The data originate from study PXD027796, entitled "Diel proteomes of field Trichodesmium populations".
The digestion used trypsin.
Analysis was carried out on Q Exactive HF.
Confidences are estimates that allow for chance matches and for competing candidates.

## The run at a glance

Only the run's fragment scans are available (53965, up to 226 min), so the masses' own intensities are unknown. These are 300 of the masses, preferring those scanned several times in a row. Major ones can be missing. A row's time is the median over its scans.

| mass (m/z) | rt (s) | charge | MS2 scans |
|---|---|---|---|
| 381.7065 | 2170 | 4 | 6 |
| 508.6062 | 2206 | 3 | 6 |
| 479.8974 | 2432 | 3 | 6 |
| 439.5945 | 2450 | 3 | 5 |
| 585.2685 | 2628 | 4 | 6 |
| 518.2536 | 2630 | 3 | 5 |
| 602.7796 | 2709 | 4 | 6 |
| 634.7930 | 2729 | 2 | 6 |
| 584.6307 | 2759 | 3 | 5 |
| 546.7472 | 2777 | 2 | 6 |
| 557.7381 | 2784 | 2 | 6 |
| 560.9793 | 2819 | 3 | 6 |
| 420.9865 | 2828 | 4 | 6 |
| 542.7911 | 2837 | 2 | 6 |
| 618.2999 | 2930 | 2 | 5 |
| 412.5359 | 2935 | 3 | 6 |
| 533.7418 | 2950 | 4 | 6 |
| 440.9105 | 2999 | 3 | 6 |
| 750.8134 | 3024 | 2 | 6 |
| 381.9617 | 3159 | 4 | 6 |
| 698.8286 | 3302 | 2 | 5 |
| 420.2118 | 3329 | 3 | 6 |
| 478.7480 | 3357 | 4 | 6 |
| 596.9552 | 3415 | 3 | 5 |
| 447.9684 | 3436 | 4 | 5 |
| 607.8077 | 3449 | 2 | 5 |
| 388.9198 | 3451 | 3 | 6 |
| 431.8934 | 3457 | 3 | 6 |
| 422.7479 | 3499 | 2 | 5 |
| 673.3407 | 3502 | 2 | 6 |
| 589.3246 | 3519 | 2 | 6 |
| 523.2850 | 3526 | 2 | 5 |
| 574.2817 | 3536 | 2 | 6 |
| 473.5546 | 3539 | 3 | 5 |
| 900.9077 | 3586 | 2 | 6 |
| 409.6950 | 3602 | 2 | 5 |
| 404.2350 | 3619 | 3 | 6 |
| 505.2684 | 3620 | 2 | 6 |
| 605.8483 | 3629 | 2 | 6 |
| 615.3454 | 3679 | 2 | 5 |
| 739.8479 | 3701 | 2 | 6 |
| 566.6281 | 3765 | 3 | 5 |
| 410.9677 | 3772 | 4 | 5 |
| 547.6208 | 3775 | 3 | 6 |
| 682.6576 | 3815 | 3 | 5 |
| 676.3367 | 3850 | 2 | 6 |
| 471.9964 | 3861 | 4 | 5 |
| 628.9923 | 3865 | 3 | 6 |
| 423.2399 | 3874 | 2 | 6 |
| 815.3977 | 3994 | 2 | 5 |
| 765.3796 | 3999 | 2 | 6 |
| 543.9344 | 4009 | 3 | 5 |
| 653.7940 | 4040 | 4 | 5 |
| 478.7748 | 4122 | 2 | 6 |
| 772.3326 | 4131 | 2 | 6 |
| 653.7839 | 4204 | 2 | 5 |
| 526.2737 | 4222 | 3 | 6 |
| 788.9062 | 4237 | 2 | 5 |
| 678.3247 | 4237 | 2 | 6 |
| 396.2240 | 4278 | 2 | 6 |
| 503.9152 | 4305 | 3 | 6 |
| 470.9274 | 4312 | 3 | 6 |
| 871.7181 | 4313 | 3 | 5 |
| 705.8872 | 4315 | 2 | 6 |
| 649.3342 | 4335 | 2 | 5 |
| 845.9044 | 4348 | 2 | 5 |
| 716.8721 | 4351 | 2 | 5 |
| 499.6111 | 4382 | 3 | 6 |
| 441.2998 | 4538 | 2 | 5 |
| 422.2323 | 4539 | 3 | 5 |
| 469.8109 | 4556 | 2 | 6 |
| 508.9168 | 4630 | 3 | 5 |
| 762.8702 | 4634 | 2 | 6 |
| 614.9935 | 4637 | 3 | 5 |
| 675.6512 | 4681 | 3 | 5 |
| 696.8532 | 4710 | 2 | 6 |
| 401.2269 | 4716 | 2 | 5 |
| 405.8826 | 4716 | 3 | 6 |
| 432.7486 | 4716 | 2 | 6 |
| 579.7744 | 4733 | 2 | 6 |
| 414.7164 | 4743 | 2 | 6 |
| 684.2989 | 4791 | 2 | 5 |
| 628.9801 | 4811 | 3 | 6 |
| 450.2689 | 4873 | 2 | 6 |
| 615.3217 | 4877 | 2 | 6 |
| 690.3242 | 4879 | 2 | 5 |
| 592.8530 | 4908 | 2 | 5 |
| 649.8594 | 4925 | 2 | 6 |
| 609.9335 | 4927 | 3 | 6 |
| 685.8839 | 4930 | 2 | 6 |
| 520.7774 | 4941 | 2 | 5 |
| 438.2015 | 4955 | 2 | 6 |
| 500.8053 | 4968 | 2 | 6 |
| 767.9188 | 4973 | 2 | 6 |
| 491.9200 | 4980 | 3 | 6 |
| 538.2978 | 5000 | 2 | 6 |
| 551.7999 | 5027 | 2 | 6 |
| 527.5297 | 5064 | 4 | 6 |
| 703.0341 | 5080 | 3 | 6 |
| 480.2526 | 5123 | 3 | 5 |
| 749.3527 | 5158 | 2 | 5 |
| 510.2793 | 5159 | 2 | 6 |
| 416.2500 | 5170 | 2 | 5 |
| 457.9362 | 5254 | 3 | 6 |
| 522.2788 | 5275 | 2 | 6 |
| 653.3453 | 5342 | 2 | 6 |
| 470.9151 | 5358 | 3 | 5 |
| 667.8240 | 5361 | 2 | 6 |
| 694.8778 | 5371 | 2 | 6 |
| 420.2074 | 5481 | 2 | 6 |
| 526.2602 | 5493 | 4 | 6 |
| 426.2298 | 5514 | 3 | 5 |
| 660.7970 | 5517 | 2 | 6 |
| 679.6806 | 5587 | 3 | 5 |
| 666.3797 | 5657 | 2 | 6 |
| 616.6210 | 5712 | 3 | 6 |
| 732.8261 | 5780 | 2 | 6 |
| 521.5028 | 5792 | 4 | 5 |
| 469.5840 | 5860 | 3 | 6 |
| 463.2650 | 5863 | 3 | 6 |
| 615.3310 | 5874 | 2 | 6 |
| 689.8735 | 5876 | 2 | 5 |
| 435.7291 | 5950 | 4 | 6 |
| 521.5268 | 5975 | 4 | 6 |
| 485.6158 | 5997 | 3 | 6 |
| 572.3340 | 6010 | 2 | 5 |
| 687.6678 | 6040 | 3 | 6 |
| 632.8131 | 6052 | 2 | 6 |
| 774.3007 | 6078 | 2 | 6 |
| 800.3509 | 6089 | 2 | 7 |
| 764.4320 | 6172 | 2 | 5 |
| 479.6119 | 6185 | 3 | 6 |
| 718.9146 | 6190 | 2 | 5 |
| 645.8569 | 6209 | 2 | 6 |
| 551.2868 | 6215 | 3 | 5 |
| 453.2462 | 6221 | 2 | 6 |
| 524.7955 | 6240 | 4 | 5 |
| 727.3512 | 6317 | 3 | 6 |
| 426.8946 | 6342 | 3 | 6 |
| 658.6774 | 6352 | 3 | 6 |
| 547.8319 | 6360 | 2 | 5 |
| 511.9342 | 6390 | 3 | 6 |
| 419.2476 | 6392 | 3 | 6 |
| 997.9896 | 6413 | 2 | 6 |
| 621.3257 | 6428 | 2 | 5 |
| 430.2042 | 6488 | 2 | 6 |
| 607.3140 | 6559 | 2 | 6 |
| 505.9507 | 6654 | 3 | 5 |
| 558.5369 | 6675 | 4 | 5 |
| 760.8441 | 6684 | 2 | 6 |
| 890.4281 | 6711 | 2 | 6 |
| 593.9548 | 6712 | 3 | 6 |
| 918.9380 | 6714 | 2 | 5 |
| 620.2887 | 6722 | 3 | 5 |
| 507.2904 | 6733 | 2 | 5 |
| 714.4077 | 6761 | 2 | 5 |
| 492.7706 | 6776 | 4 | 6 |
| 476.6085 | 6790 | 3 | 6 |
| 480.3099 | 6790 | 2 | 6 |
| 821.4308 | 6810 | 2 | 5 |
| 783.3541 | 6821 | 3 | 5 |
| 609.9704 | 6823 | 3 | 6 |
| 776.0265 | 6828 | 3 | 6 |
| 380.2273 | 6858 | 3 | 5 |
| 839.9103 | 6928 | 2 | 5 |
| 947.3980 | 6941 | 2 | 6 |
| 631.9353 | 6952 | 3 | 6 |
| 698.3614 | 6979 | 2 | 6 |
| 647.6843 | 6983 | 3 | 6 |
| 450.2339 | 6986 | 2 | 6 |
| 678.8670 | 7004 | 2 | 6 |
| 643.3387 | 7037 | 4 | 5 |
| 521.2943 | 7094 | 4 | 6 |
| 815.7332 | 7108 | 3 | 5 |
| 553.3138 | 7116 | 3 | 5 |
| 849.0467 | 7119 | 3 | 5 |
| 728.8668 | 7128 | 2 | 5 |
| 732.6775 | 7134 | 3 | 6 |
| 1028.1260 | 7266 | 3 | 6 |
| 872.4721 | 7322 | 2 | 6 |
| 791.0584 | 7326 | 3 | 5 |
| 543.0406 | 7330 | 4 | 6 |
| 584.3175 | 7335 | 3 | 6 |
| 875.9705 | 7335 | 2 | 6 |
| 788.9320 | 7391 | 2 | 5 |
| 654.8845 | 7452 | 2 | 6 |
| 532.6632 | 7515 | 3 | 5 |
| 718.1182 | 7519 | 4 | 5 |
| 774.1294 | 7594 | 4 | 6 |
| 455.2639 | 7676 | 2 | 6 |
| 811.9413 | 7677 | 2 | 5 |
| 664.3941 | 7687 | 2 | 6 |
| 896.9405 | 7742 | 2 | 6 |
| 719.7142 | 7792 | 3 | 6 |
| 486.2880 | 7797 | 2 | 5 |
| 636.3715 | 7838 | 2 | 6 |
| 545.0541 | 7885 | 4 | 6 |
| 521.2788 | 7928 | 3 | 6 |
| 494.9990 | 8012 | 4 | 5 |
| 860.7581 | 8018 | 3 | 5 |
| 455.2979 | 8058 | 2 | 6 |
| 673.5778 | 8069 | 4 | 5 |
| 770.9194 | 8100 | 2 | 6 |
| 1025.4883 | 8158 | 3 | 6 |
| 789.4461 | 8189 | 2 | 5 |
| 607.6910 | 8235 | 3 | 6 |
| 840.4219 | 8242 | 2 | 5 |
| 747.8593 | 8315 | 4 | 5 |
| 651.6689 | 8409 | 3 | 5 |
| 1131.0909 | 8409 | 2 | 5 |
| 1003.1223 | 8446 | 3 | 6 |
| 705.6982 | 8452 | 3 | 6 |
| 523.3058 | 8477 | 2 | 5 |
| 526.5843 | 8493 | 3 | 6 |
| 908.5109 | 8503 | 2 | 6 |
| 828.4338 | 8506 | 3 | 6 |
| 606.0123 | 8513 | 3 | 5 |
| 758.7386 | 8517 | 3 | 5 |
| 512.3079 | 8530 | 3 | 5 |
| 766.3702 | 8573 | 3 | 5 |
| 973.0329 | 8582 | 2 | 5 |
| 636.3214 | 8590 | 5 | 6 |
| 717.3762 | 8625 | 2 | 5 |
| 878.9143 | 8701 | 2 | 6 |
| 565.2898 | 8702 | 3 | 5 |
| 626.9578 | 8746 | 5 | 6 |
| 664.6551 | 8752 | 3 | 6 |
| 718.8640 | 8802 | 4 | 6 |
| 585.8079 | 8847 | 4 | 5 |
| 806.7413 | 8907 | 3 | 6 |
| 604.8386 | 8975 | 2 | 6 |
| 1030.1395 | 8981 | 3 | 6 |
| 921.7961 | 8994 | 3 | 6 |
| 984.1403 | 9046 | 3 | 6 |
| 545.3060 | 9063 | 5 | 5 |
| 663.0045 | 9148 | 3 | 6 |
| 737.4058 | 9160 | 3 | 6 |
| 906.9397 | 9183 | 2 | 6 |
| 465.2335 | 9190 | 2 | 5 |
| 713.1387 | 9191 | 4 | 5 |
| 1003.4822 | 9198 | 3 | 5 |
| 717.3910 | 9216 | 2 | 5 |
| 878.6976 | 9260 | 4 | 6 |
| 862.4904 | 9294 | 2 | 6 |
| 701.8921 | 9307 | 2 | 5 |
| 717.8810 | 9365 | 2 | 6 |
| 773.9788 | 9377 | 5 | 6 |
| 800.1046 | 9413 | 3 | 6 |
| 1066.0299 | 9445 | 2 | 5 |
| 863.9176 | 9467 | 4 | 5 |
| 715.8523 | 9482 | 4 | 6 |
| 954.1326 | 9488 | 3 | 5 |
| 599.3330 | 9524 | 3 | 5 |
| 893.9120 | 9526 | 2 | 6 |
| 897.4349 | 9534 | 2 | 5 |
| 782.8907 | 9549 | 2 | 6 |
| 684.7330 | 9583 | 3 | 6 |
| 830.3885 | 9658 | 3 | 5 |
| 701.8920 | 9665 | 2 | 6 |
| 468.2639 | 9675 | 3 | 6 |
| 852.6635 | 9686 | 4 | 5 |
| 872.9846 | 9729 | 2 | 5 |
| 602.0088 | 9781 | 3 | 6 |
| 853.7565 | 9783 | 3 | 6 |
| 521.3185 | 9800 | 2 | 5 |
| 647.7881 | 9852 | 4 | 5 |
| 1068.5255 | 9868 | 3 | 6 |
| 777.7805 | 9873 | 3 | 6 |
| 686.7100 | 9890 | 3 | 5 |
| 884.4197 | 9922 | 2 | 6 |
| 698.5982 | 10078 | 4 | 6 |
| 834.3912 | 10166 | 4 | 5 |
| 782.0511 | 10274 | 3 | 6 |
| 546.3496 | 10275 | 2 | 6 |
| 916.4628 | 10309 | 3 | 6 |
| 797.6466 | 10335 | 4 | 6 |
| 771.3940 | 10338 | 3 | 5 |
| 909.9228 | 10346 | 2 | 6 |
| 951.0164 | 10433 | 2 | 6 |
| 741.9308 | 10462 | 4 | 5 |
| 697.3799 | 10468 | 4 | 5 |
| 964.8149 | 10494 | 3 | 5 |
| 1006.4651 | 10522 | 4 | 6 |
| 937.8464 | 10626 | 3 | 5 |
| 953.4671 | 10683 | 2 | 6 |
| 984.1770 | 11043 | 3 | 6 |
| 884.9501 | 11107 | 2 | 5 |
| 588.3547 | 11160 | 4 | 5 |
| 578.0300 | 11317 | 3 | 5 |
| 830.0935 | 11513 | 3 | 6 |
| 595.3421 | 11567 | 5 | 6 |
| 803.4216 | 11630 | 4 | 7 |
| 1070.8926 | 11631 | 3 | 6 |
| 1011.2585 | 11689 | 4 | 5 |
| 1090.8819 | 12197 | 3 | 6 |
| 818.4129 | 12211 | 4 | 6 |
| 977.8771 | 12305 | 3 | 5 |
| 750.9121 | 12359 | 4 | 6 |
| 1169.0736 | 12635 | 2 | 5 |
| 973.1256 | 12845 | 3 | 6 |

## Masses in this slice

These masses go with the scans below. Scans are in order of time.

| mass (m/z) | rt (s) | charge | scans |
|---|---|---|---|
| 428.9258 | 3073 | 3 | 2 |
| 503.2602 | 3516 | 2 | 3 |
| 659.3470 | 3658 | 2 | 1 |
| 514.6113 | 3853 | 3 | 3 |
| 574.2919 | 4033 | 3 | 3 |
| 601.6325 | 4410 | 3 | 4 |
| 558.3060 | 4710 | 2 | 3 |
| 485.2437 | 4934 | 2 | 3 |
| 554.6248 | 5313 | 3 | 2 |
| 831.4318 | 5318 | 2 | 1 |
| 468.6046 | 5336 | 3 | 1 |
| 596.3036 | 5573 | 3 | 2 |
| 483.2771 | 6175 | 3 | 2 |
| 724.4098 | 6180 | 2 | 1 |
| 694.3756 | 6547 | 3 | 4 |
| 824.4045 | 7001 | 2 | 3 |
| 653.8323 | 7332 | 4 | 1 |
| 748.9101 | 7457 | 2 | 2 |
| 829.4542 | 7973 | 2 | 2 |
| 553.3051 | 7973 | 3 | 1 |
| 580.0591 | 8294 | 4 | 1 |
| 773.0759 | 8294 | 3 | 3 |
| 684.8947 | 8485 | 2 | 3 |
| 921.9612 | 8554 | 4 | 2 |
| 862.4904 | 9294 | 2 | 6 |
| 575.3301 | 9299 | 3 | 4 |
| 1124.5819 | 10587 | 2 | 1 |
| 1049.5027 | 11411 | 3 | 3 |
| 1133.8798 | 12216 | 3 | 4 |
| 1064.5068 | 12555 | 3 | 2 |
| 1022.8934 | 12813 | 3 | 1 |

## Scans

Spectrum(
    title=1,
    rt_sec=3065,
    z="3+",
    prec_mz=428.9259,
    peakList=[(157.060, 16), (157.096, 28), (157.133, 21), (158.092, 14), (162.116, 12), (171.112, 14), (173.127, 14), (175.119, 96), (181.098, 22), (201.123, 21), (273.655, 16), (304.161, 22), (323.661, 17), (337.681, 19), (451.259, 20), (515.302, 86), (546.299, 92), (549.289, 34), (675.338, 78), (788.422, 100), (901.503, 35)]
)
Matched peaks:
m/z 175.119: y1
m/z 304.161: y2
m/z 546.299: y5
m/z 273.655: y5 2+
m/z 675.338: y6
m/z 788.422: y7
m/z 901.503: y8
m/z 451.259: y8 2+
m/z 515.302: y9 2+
m/z 157.096: b2
m/z 158.092: y1-NH3
Best hit: VGVKIIEGGKER
ID confidence: almost certain, 99%
Next best: none close

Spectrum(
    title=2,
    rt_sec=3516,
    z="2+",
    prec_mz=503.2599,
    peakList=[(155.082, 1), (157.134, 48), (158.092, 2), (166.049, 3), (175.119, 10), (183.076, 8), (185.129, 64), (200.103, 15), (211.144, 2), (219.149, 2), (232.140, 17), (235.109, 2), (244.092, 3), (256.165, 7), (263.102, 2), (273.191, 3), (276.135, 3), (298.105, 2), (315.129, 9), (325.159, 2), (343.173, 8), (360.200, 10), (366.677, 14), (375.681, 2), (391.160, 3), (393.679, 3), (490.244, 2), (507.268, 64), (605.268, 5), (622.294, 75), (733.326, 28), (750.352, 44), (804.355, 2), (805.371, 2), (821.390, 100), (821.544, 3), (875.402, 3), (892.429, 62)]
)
Matched peaks:
m/z 175.119: y1
m/z 232.140: y2
m/z 360.200: y3
m/z 507.268: y4
m/z 622.294: y5
m/z 750.352: y6
m/z 375.681: y6 2+
m/z 821.390: y7
m/z 892.429: y8
m/z 185.129: b2
m/z 256.165: b3
m/z 158.092: y1-NH3
m/z 343.173: y3-NH3
m/z 490.244: y4-NH3
m/z 605.268: y5-NH3
m/z 733.326: y6-NH3
m/z 366.677: y6-H2O 2+
m/z 875.402: y8-NH3
m/z 157.134: a2
m/z 200.103: internal AQ
m/z 235.109: internal DF-CO
m/z 244.092: internal QD
m/z 263.102: internal DF
m/z 276.135: internal FQ
m/z 315.129: internal AQD
m/z 391.160: internal QDF
Best hit: IAAQDFQGR
ID confidence: almost certain, 99%
Next best: none close

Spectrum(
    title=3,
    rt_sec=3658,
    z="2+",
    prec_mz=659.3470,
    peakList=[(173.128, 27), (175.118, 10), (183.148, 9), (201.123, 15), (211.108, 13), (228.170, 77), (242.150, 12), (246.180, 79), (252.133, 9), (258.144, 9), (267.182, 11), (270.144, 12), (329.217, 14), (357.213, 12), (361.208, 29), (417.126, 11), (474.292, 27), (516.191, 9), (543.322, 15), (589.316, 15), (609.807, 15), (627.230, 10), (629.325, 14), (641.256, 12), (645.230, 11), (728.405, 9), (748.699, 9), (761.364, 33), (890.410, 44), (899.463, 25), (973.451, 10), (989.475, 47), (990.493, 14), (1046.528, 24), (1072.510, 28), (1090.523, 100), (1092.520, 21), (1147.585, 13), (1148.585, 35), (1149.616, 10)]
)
Matched peaks:
m/z 246.180: y2
m/z 361.208: y3
m/z 474.292: y4
m/z 589.316: y5
m/z 761.364: y7
m/z 890.410: y8
m/z 989.475: y9
m/z 1090.523: y10
m/z 609.807: y11 2+
m/z 228.170: b2
m/z 329.217: b3
m/z 1072.510: b10
m/z 173.128: internal TV-CO
m/z 201.123: internal TV
m/z 417.126: internal EGDD
Best hit: VKTVEGDDIDVK
ID confidence: almost certain, 99%
Next best: none close

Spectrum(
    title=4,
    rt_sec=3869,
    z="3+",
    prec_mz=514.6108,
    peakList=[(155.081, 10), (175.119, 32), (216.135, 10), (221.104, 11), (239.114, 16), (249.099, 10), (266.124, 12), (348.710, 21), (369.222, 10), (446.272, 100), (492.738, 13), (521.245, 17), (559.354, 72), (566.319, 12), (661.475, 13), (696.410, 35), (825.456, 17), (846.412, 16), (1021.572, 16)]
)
Matched peaks:
m/z 175.119: y1
m/z 446.272: y4
m/z 559.354: y5
m/z 696.410: y6
m/z 348.710: y6 2+
m/z 825.456: y7
m/z 1021.572: y9
m/z 155.081: b2
m/z 521.245: b5
m/z 846.412: b8
m/z 566.319: y10-H2O 2+
m/z 221.104: internal TH-H2O
m/z 239.114: internal TH
m/z 266.124: internal HQ
Best hit: GPTHQPVEHIASLR
ID confidence: almost certain, 99%
Next best: none close

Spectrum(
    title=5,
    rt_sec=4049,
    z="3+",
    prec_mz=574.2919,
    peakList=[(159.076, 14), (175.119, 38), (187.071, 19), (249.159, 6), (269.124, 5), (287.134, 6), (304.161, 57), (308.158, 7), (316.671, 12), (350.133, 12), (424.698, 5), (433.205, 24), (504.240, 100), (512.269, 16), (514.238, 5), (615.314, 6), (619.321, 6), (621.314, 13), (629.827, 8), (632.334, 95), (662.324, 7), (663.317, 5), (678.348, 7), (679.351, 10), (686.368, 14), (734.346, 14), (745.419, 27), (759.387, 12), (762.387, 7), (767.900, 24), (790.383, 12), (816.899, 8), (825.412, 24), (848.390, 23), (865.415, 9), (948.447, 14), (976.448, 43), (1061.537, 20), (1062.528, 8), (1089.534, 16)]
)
Matched peaks:
m/z 175.119: y1
m/z 304.161: y2
m/z 745.419: y7
m/z 615.314: y12 2+
m/z 976.448: b9
m/z 287.134: y2-NH3
Best hit: RIAENAGQNGAIISER plus a sodium ion in place of a proton (+21.982 Da), site not determined
ID confidence: about even, 40%
Next best: none close

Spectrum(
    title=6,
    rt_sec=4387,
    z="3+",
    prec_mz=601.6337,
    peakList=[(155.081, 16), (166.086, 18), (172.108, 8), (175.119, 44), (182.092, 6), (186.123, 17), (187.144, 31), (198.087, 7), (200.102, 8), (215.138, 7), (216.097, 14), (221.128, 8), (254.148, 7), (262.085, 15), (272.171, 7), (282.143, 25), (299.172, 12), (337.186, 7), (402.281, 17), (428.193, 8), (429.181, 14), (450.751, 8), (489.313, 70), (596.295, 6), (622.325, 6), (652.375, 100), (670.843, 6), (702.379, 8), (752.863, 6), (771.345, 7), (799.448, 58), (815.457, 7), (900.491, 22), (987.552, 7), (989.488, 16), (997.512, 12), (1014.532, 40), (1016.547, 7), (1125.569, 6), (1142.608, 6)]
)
Matched peaks:
m/z 175.119: y1
m/z 402.281: y3
m/z 489.313: y4
m/z 652.375: y5
m/z 799.448: y6
m/z 900.491: y7
m/z 450.751: y7 2+
m/z 1014.532: y8
m/z 622.325: y10 2+
m/z 752.863: y12 2+
m/z 200.102: b2
m/z 299.172: b3
m/z 997.512: y8-NH3
m/z 1125.569: y9-NH3
m/z 182.092: b2-H2O
m/z 282.143: b3-NH3
m/z 428.193: b4-H2O
m/z 429.181: b4-NH3
m/z 771.345: b7-H2O
m/z 172.108: a2
m/z 198.087: internal NT-H2O
m/z 216.097: internal NT
m/z 262.085: internal M[Oxidation]N
Best hit: QAVM[Oxidation]NTQNTFYSVKR
ID confidence: almost certain, 99%
Next best: none close

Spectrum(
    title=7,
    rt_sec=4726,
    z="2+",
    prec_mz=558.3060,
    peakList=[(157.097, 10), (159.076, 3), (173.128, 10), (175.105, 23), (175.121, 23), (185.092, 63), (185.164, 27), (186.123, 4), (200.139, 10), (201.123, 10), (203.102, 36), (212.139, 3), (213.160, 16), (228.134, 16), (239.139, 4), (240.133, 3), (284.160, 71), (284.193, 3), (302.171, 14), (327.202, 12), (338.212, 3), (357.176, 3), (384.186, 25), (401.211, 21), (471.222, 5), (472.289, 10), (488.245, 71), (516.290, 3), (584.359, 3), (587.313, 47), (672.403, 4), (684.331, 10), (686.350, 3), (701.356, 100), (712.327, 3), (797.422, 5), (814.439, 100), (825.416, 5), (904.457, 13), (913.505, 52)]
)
Matched peaks: nothing assigned
Best hit: unassigned

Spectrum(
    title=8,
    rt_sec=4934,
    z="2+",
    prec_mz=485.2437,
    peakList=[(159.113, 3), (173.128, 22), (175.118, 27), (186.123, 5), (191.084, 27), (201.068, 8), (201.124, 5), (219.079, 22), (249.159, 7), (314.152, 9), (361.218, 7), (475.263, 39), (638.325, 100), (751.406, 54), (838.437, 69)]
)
Matched peaks:
m/z 175.118: y1
m/z 361.218: y3
m/z 475.263: y4
m/z 638.325: y5
m/z 751.406: y6
m/z 838.437: y7
m/z 219.079: b2
m/z 201.068: b2-H2O
m/z 314.152: b3-H2O
m/z 191.084: a2
m/z 173.128: internal SI-CO
m/z 201.124: internal SI
Best hit: MSIYNSVR
ID confidence: almost certain, 99%
Next best: none close

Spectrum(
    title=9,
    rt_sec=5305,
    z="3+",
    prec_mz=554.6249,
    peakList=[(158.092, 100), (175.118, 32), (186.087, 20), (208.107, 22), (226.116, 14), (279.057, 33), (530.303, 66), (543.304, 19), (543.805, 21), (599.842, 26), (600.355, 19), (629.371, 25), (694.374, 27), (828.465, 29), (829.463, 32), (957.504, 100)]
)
Matched peaks:
m/z 175.118: y1
m/z 530.303: y4
m/z 629.371: y5
m/z 828.465: y7
m/z 957.504: y8
m/z 543.304: y9 2+
m/z 599.842: y10 2+
m/z 186.087: b2
m/z 158.092: a2
m/z 543.805: y9 2+ isotope
Best hit: NAYDIKEAQVNQIR
ID confidence: almost certain, 99%
Next best: none close

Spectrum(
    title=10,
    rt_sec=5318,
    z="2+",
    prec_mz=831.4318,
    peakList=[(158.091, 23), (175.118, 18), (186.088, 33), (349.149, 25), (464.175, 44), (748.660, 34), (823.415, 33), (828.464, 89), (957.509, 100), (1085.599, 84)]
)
Same neutral mass as scan 9, in a different charge state and at about the same time. Recurring here: scan 9's b2, y1, y7 and y8.
Matched peaks:
m/z 175.118: y1
m/z 828.464: y7
m/z 957.509: y8
m/z 1085.599: y9
m/z 186.088: b2
m/z 349.149: b3
m/z 464.175: b4
m/z 158.091: a2
Best hit: NAYDIKEAQVNQIR
ID confidence: almost certain, 99%
Next best: none close

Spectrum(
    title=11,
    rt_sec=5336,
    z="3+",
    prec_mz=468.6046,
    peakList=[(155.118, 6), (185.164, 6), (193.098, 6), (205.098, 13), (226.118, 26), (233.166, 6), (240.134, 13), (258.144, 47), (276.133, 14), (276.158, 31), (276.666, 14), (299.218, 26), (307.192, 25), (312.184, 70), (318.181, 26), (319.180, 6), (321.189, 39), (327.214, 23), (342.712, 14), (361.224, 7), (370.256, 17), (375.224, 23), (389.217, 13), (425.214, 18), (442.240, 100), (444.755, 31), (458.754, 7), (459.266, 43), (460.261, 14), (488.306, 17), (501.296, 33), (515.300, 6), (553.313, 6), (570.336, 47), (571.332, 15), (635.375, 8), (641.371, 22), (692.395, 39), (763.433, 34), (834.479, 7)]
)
Matched peaks:
m/z 276.158: y2
m/z 375.224: y3
m/z 488.306: y4
m/z 635.375: y5
m/z 692.395: y6
m/z 763.433: y7
m/z 834.479: y8
m/z 327.214: b3
m/z 442.240: b4
m/z 570.336: b5
m/z 641.371: b6
m/z 321.189: b6 2+
m/z 458.754: b9 2+
m/z 515.300: b10 2+
m/z 258.144: y2-H2O
m/z 425.214: b4-NH3
m/z 553.313: b5-NH3
m/z 276.666: b5-H2O 2+
m/z 312.184: b6-H2O 2+
m/z 299.218: a3
m/z 205.098: internal GF
m/z 276.133: internal AGF
m/z 318.181: internal GFL
m/z 389.217: internal AGFL
Best hit: RGIDKAAGFLVEK
ID confidence: almost certain, 99%
Next best: none close

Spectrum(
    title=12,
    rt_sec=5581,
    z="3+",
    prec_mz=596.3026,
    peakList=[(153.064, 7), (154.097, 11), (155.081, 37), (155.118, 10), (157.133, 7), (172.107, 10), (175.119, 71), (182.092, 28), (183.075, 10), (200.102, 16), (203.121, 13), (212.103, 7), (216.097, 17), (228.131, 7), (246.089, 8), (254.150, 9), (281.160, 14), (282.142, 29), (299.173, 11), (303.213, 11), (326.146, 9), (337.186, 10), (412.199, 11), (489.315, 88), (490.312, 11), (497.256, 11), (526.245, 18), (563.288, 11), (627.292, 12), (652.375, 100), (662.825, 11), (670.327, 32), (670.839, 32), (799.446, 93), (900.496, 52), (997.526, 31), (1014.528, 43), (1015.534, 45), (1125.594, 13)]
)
Compared with scan 6, this peptide measures about 15.99 Da lighter. Shared peaks include scan 6's b2, b3, y1, y4, y5, y6, y7 and y8.
Matched peaks:
m/z 175.119: y1
m/z 303.213: y2
m/z 489.315: y4
m/z 652.375: y5
m/z 799.446: y6
m/z 900.496: y7
m/z 1014.528: y8
m/z 200.102: b2
m/z 299.173: b3
m/z 997.526: y8-NH3
m/z 563.288: y9-NH3 2+
m/z 670.839: y11-NH3 2+
m/z 182.092: b2-H2O
m/z 183.075: b2-NH3
m/z 281.160: b3-H2O
m/z 282.142: b3-NH3
m/z 412.199: b4-H2O
m/z 526.245: b5-H2O
m/z 627.292: b6-H2O
m/z 172.107: a2
m/z 216.097: internal NT
m/z 246.089: internal MN
m/z 1015.534: y8 isotope
Best hit: QAVMNTQNTFYSVKR
ID confidence: almost certain, 99%
Next best: none close

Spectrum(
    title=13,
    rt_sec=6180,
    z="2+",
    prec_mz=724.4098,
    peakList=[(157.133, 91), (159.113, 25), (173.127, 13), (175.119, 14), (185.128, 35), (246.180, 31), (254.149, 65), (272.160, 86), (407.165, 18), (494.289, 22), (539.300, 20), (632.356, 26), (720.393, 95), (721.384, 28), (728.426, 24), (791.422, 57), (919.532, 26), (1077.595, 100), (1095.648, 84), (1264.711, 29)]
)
Matched peaks:
m/z 246.180: y2
m/z 494.289: y4
m/z 720.393: y6
m/z 791.422: y7
m/z 919.532: y8
m/z 1077.595: y10
m/z 539.300: y10 2+
m/z 632.356: y12 2+
m/z 185.128: b2
m/z 272.160: b3
m/z 728.426: b8
m/z 254.149: b3-H2O
m/z 157.133: a2
Best hit: ALSVGTKAPEFTVK
ID confidence: almost certain, 99%
Next best: none close

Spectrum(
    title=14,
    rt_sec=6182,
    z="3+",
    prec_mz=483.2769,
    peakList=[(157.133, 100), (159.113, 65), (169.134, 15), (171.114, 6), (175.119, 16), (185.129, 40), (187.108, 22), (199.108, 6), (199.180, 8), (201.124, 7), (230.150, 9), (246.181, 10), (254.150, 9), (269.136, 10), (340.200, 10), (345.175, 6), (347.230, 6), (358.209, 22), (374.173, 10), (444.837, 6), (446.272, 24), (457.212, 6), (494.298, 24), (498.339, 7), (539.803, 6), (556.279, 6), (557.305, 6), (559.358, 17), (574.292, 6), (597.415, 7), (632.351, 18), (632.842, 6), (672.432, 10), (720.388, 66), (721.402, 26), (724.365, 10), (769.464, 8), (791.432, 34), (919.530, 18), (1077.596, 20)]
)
The same neutral mass as scan 13, in a different charge state and at about the same time. Recurring here: that scan's b2, y2, y4, y6, y7, y8, y10 and y12 2+.
Matched peaks:
m/z 246.181: y2
m/z 347.230: y3
m/z 494.298: y4
m/z 720.388: y6
m/z 791.432: y7
m/z 919.530: y8
m/z 1077.596: y10
m/z 632.351: y12 2+
m/z 185.129: b2
m/z 254.150: b3-H2O
m/z 157.133: a2
m/z 159.113: internal SV-CO
m/z 187.108: internal SV
m/z 201.124: internal LS
m/z 230.150: internal TK
m/z 345.175: internal SVGT
m/z 358.209: internal GTKA
m/z 374.173: internal PEF
m/z 574.292: internal PEFTV
Best hit: ALSVGTKAPEFTVK
ID confidence: almost certain, 99%
Next best: none close

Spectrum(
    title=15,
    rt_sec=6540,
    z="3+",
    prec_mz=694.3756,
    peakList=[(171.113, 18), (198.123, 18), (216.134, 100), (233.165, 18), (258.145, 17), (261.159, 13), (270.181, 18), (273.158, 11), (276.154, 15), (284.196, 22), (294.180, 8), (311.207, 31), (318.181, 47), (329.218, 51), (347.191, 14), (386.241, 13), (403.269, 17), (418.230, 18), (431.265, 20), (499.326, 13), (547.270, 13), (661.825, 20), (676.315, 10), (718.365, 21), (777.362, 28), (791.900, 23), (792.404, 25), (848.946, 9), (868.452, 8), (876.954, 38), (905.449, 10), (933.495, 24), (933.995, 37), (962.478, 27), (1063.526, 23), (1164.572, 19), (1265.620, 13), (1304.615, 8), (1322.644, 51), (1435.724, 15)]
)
Matched peaks: nothing assigned
Best hit: no peptide assigned

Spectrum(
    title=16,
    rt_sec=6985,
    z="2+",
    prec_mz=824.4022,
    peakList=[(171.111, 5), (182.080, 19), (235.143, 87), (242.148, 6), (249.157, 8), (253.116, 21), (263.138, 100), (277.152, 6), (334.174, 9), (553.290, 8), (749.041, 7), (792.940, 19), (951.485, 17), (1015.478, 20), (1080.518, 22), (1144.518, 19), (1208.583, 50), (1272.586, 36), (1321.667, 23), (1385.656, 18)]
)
Matched peaks:
m/z 182.080: y1
m/z 253.116: y2
m/z 1015.478: y9
m/z 1144.518: y10
m/z 1272.586: y12
m/z 1385.656: y13
m/z 263.138: b2
m/z 951.485: y9-CH4SO
m/z 1080.518: y10-CH4SO
m/z 1208.583: y12-CH4SO
m/z 1321.667: y13-CH4SO
m/z 235.143: a2
m/z 171.111: internal LG
m/z 242.148: internal LGA
m/z 249.157: internal YL-CO
m/z 277.152: internal YL
m/z 334.174: internal YLG
Best hit: VYLGAETTRSM[Oxidation]GLAY
ID confidence: highly likely, 90%
Next best: none close

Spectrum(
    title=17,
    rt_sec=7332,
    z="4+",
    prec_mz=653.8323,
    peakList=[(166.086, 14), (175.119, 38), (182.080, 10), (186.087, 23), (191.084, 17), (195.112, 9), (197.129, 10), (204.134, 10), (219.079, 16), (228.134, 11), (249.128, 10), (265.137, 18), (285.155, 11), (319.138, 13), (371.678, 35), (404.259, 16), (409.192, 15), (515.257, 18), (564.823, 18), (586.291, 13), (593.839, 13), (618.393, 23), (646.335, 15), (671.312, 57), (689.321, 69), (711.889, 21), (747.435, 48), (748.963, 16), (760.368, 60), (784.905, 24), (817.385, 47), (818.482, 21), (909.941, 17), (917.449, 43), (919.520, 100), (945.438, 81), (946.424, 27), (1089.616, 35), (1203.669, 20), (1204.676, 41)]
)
Matched peaks:
m/z 175.119: y1
m/z 404.259: y3
m/z 618.393: y5
m/z 747.435: y6
m/z 919.520: y8
m/z 1089.616: y10
m/z 1203.669: y11
m/z 784.905: y14 2+
m/z 515.257: b5
m/z 689.321: b7
m/z 817.385: b9
m/z 409.192: b9 2+
m/z 945.438: b10
m/z 249.128: b5-H2O 2+
m/z 671.312: b7-H2O
m/z 371.678: b8-H2O 2+
m/z 917.449: a10
m/z 186.087: internal GQ
m/z 191.084: internal M[Oxidation]A-CO
m/z 219.079: internal M[Oxidation]A
m/z 228.134: internal QV
m/z 285.155: internal GQV
m/z 319.138: internal FNG
Best hit: RGETASSAGQVM[Oxidation]AFNGLTAETLTKR
ID confidence: almost certain, 99%
Next best: none close

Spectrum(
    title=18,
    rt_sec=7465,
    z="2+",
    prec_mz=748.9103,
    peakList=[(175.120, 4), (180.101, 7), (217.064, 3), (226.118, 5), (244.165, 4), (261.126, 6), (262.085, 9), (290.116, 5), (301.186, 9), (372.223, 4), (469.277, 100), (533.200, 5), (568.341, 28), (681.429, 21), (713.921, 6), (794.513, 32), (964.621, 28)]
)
Matched peaks:
m/z 244.165: y2
m/z 301.186: y3
m/z 372.223: y4
m/z 469.277: y5
m/z 568.341: y6
m/z 681.429: y7
m/z 794.513: y8
m/z 964.621: y10
m/z 290.116: b3
m/z 533.200: b5
m/z 226.118: b3-CH4SO
m/z 262.085: internal M[Oxidation]N
Best hit: AAM[Oxidation]NEGLLIVPAGPK
ID confidence: almost certain, 99%
Next best: none close

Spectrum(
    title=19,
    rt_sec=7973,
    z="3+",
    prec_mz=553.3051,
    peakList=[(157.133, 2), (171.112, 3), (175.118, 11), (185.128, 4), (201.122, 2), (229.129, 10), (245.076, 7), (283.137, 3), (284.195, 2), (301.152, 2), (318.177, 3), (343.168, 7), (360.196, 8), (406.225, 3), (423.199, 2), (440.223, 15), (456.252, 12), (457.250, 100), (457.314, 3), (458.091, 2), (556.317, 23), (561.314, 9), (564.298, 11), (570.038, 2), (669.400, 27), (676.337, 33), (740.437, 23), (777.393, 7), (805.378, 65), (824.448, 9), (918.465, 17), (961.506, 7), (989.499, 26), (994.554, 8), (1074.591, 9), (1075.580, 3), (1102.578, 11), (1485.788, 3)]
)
Matched peaks:
m/z 175.118: y1
m/z 360.196: y3
m/z 457.250: y4
m/z 229.129: y4 2+
m/z 556.317: y5
m/z 669.400: y6
m/z 740.437: y7
m/z 561.314: b5
m/z 676.337: b6
m/z 805.378: b7
m/z 918.465: b8
m/z 989.499: b9
m/z 1102.578: b10
m/z 343.168: y3-NH3
m/z 440.223: y4-NH3
m/z 961.506: a9
m/z 1074.591: a10
m/z 157.133: internal IA-CO
m/z 171.112: internal GI
m/z 185.128: internal IA
m/z 245.076: internal DE
m/z 283.137: internal PGQ
m/z 284.195: internal ALV
Best hit: RAYGIDEIALVPGQR
ID confidence: almost certain, 99%
Next best: none close

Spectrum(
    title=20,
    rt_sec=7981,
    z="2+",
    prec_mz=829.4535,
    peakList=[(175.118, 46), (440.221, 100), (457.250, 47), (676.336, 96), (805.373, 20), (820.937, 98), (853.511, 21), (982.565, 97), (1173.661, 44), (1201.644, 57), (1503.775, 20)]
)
Same neutral mass as scan 19, at another charge and at about the same time. Shared peaks include scan 19's b6, b7, y1 and y4.
Matched peaks:
m/z 175.118: y1
m/z 457.250: y4
m/z 853.511: y8
m/z 982.565: y9
m/z 676.336: b6
m/z 805.373: b7
m/z 1201.644: b11
m/z 440.221: y4-NH3
m/z 1173.661: a11
m/z 820.937: prec-NH3 2+
Best hit: RAYGIDEIALVPGQR
ID confidence: highly likely, 90%
Next best: none close

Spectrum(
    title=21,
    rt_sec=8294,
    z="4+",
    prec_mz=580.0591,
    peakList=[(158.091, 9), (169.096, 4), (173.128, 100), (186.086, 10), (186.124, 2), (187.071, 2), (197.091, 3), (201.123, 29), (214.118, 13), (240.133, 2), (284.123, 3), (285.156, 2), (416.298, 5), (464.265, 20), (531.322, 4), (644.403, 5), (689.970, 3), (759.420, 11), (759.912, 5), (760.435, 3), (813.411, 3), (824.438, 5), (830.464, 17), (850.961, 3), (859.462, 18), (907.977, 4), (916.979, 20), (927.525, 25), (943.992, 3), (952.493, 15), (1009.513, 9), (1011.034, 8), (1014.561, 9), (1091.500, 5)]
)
Matched peaks:
m/z 416.298: y3
m/z 531.322: y4
m/z 644.403: y5
m/z 830.464: y7
m/z 927.525: y8
m/z 464.265: y8 2+
m/z 1014.561: y9
m/z 759.420: y13 2+
m/z 859.462: y15 2+
m/z 916.979: y16 2+
m/z 952.493: y17 2+
m/z 1009.513: y18 2+
m/z 201.123: b2
m/z 850.961: y15-NH3 2+
m/z 907.977: y16-H2O 2+
m/z 943.992: y17-NH3 2+
m/z 173.128: a2
m/z 158.091: internal NA-CO
m/z 186.086: internal NA
m/z 186.124: internal VN-CO
m/z 187.071: internal AD
m/z 214.118: internal VN
m/z 284.123: internal PGE
m/z 285.156: internal VNA
Best hit: SIVNADAEARYLSPGELDRIK
ID confidence: almost certain, 99%
Next best: none close

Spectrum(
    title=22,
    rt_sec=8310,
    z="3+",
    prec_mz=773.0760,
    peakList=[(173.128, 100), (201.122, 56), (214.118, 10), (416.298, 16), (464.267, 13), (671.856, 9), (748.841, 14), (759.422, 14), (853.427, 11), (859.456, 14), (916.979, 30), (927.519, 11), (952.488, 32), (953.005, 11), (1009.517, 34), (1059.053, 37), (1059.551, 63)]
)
Same neutral mass as scan 21, in a different charge state and at about the same time. The peaks in common include scan 21's y3, y8, y8 2+, y13 2+, y15 2+, y16 2+, y17 2+ and y18 2+.
Matched peaks:
m/z 416.298: y3
m/z 927.519: y8
m/z 464.267: y8 2+
m/z 759.422: y13 2+
m/z 859.456: y15 2+
m/z 916.979: y16 2+
m/z 952.488: y17 2+
m/z 1009.517: y18 2+
m/z 1059.053: y19 2+
m/z 201.122: b2
m/z 173.128: a2
m/z 214.118: internal VN
m/z 1059.551: y19 2+ isotope
Best hit: SIVNADAEARYLSPGELDRIK
ID confidence: highly likely, 90%
Next best: none close

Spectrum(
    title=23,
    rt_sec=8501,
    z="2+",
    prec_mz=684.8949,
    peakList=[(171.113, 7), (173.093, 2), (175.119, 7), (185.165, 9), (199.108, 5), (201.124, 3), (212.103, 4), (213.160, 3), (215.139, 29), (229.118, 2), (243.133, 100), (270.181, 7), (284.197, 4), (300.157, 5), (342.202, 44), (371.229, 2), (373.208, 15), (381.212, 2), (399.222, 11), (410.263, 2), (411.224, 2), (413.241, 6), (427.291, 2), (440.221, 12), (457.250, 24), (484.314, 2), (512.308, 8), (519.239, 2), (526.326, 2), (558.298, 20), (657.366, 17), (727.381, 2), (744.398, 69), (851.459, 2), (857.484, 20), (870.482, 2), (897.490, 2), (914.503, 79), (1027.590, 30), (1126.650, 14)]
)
Matched peaks:
m/z 175.119: y1
m/z 744.398: y6
m/z 857.484: y7
m/z 1027.590: y9
m/z 1126.650: y10
m/z 243.133: b2
m/z 342.202: b3
m/z 399.222: b4
m/z 512.308: b5
m/z 381.212: b4-H2O
m/z 215.139: a2
m/z 371.229: a4
m/z 484.314: a5
m/z 171.113: internal GL
m/z 199.108: internal PT
m/z 201.124: internal EV-CO
m/z 229.118: internal EV
m/z 270.181: internal VGL
m/z 284.197: internal GLI
m/z 413.241: internal GLIE
Best hit: IEVGLIELPTER
ID confidence: about even, 50%
Next best: none close

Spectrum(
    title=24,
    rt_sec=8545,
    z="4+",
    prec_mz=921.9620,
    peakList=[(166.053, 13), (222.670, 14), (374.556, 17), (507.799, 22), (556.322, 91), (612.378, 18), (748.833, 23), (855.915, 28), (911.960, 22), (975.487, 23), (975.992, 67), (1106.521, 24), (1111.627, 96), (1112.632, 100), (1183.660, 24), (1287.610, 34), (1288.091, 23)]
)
Matched peaks: nothing assigned
Best hit: unknown

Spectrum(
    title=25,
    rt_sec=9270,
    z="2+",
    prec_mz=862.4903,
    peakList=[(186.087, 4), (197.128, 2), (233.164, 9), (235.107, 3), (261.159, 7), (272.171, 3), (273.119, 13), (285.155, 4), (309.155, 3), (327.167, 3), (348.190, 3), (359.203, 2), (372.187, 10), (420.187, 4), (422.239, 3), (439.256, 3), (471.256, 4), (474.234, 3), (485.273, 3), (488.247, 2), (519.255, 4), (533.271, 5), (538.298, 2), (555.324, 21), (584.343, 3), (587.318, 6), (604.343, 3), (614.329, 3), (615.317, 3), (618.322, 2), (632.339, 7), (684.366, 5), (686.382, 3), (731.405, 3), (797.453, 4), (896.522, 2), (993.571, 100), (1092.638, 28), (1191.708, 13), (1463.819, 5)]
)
Matched peaks:
m/z 272.171: y2
m/z 359.203: y3
m/z 555.324: y5
m/z 684.366: y6
m/z 797.453: y7
m/z 896.522: y8
m/z 993.571: y9
m/z 1092.638: y10
m/z 1191.708: y11
m/z 1463.819: y14
m/z 261.159: b2
m/z 348.190: b3
m/z 533.271: b5
m/z 632.339: b6
m/z 731.405: b7
m/z 538.298: y5-NH3
m/z 614.329: b6-H2O
m/z 615.317: b6-NH3
m/z 233.164: a2
m/z 604.343: a6
m/z 186.087: internal GQ
m/z 197.128: internal VP
m/z 235.107: internal FS
m/z 273.119: internal SGQ
m/z 285.155: internal GQV
m/z 372.187: internal SGQV
m/z 420.187: internal FSGQ
m/z 439.256: internal PVIE
Best hit: LFSGQVVPVIEPVSPR
ID confidence: almost certain, 99%
Next best: none close

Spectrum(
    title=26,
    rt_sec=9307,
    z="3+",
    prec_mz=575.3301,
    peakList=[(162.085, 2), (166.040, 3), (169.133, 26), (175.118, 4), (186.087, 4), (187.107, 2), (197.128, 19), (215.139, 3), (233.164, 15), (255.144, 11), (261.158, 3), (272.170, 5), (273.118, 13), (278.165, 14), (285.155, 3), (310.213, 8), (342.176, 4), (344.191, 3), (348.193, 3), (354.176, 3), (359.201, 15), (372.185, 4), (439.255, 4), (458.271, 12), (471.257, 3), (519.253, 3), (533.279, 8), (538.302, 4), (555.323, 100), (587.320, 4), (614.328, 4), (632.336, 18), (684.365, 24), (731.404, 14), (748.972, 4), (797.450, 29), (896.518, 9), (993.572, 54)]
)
Same neutral mass as scan 25, at another charge. Shared peaks include scan 25's b7, y2, y3, y5, y6, y7, y8 and y9.
Matched peaks:
m/z 175.118: y1
m/z 272.170: y2
m/z 359.201: y3
m/z 458.271: y4
m/z 555.323: y5
m/z 278.165: y5 2+
m/z 684.365: y6
m/z 797.450: y7
m/z 896.518: y8
m/z 993.572: y9
m/z 261.158: b2
m/z 348.193: b3
m/z 632.336: b6
m/z 731.404: b7
m/z 255.144: y2-NH3
m/z 342.176: y3-NH3
m/z 538.302: y5-NH3
m/z 614.328: b6-H2O
m/z 233.164: a2
m/z 169.133: internal VP-CO
m/z 186.087: internal GQ
m/z 187.107: internal VS
m/z 197.128: internal VP
m/z 273.118: internal SGQ
m/z 285.155: internal GQV
m/z 310.213: internal PVI
m/z 372.185: internal SGQV
m/z 439.255: internal PVIE
Best hit: LFSGQVVPVIEPVSPR
ID confidence: almost certain, 99%
Next best: none close

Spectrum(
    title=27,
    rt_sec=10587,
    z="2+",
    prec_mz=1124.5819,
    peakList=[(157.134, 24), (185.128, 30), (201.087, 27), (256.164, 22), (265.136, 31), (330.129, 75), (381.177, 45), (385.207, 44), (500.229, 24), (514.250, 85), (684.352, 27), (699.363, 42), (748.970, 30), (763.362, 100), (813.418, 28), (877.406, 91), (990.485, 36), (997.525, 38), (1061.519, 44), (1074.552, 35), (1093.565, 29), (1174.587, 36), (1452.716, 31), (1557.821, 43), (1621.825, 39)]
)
Matched peaks:
m/z 381.177: y3
m/z 763.362: y7
m/z 877.406: y8
m/z 990.485: y9
m/z 1061.519: y10
m/z 1621.825: y15
m/z 185.128: b2
m/z 256.164: b3
m/z 385.207: b4
m/z 514.250: b5
m/z 684.352: b7
m/z 1074.552: b10
m/z 699.363: y7-CH4SO
m/z 997.525: y10-CH4SO
m/z 1557.821: y15-CH4SO
m/z 157.134: a2
m/z 201.087: internal AE
m/z 330.129: internal AEE
Best hit: AIAEELGLNYIAINGPEVM[Oxidation]SK
ID confidence: almost certain, 99%
Next best: none close

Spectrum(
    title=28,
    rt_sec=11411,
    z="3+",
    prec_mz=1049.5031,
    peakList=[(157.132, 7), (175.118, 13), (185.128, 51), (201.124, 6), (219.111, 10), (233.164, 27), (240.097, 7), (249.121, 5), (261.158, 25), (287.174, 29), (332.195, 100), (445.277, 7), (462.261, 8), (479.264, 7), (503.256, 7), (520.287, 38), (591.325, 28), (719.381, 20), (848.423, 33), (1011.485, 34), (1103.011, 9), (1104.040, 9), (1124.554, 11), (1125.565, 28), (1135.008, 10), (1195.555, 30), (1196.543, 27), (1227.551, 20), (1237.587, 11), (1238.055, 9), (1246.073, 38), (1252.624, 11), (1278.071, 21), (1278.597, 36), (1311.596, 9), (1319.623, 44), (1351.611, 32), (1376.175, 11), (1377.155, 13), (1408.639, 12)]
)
Matched peaks: nothing assigned
Best hit: not identified

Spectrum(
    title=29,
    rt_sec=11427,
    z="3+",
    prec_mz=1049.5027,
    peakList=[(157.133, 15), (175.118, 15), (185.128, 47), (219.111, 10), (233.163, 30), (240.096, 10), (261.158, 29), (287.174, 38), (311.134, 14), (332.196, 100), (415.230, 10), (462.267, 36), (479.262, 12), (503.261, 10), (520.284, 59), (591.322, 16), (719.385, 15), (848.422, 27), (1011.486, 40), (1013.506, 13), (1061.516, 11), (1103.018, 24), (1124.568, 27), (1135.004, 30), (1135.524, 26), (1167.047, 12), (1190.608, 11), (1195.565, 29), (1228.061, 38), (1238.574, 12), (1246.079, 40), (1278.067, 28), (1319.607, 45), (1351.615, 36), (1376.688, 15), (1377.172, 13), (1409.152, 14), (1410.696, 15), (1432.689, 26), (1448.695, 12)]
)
Matched peaks: nothing assigned
Best hit: unidentified

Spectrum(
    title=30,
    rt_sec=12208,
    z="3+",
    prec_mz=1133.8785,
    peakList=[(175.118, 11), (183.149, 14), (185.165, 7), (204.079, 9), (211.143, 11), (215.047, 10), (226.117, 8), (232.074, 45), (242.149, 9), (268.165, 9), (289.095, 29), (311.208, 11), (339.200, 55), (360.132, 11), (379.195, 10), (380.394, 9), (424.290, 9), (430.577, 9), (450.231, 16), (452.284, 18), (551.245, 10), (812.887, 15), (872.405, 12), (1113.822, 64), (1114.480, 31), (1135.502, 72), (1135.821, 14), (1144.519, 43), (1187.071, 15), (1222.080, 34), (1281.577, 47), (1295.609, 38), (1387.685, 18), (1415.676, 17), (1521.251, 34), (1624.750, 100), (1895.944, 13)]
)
Matched peaks:
m/z 175.118: y1
m/z 872.405: y7
m/z 1144.519: y10
m/z 1281.577: y11
m/z 1624.750: y14
m/z 812.887: y14 2+
m/z 1415.676: y27 2+
m/z 232.074: b2
m/z 360.132: b3
m/z 204.079: a2
m/z 242.149: internal LGA
m/z 268.165: internal PLG
m/z 339.200: internal QPL
m/z 452.284: internal PLGAI
Best hit: AC[Carbamidomethyl]QPLGAIFAAAGFEGTLPFVHGSQGC[Carbamidomethyl]VAYFR
ID confidence: highly likely, 90%
Next best: none close

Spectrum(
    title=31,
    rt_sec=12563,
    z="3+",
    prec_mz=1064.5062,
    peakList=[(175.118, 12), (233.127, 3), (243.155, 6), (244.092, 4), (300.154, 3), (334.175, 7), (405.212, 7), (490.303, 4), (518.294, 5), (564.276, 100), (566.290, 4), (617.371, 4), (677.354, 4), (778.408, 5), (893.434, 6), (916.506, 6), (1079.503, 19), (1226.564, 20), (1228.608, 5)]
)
Matched peaks:
m/z 175.118: y1
m/z 564.276: y4
m/z 677.354: y5
m/z 778.408: y6
m/z 893.434: y7
m/z 1079.503: y9
m/z 1226.564: y10
m/z 334.175: b3
m/z 405.212: b4
m/z 518.294: b5
m/z 916.506: b9
m/z 490.303: a5
m/z 244.092: internal NE
m/z 300.154: internal DAI
Best hit: GLYALVDAIIDSQEYNEAFGEDTIPYER
ID confidence: highly likely, 90%
Next best: none close

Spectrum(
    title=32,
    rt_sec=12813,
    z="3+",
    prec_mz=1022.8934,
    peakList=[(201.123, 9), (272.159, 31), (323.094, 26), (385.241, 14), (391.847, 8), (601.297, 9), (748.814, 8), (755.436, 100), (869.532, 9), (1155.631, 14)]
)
Matched peaks:
m/z 755.436: y6
m/z 1155.631: y10
m/z 201.123: b2
m/z 272.159: b3
m/z 385.241: b4
Best hit: SLALLPIQEAFLGVTQ[Deamidated]DLSEALPLQLER isolated at M+1
ID confidence: less likely, 25%
Next best: SLALLPIQ[Deamidated]EAFLGVTQDLSEALPLQLER isolated at M+1 [less likely, 25%]; SLALLPIQEAFLGVTQDLSEALPLQLER isolated at M+2 [less likely, 10%]
Deamidation and a 13C precursor both add about 1 Da.

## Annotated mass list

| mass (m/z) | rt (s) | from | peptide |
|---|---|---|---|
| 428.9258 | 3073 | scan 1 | VGVKIIEGGKER |
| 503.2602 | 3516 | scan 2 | IAAQDFQGR |
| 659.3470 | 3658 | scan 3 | VKTVEGDDIDVK |
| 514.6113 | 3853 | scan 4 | GPTHQPVEHIASLR |
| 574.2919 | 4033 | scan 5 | RIAENAGQNGAIISER with a sodium ion in place of a proton (+21.982 Da); the site is not settled (only a guess) |
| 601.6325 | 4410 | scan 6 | QAVM[Oxidation]NTQNTFYSVKR |
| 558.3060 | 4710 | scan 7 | unlabelled |
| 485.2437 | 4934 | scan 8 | MSIYNSVR |
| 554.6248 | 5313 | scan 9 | NAYDIKEAQVNQIR |
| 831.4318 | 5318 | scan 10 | NAYDIKEAQVNQIR |
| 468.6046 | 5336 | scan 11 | RGIDKAAGFLVEK |
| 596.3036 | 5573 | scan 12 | QAVMNTQNTFYSVKR |
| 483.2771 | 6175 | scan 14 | ALSVGTKAPEFTVK |
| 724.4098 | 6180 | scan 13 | ALSVGTKAPEFTVK |
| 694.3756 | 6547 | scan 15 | unlabelled |
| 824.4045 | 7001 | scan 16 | VYLGAETTRSM[Oxidation]GLAY |
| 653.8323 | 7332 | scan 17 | RGETASSAGQVM[Oxidation]AFNGLTAETLTKR |
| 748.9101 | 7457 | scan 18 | AAM[Oxidation]NEGLLIVPAGPK |
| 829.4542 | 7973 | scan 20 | RAYGIDEIALVPGQR |
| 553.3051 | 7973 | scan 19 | RAYGIDEIALVPGQR |
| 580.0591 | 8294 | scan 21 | SIVNADAEARYLSPGELDRIK |
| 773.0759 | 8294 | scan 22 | SIVNADAEARYLSPGELDRIK |
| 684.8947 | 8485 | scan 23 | IEVGLIELPTER (only a guess) |
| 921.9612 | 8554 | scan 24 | unlabelled |
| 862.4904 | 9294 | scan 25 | LFSGQVVPVIEPVSPR |
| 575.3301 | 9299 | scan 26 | LFSGQVVPVIEPVSPR |
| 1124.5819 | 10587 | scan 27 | AIAEELGLNYIAINGPEVM[Oxidation]SK |
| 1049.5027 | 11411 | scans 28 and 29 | unlabelled |
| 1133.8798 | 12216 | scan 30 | AC[Carbamidomethyl]QPLGAIFAAAGFEGTLPFVHGSQGC[Carbamidomethyl]VAYFR |
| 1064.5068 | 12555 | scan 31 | GLYALVDAIIDSQEYNEAFGEDTIPYER |
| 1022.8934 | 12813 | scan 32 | SLALLPIQEAFLGVTQ[Deamidated]DLSEALPLQLER isolated at M+1 (only a guess) |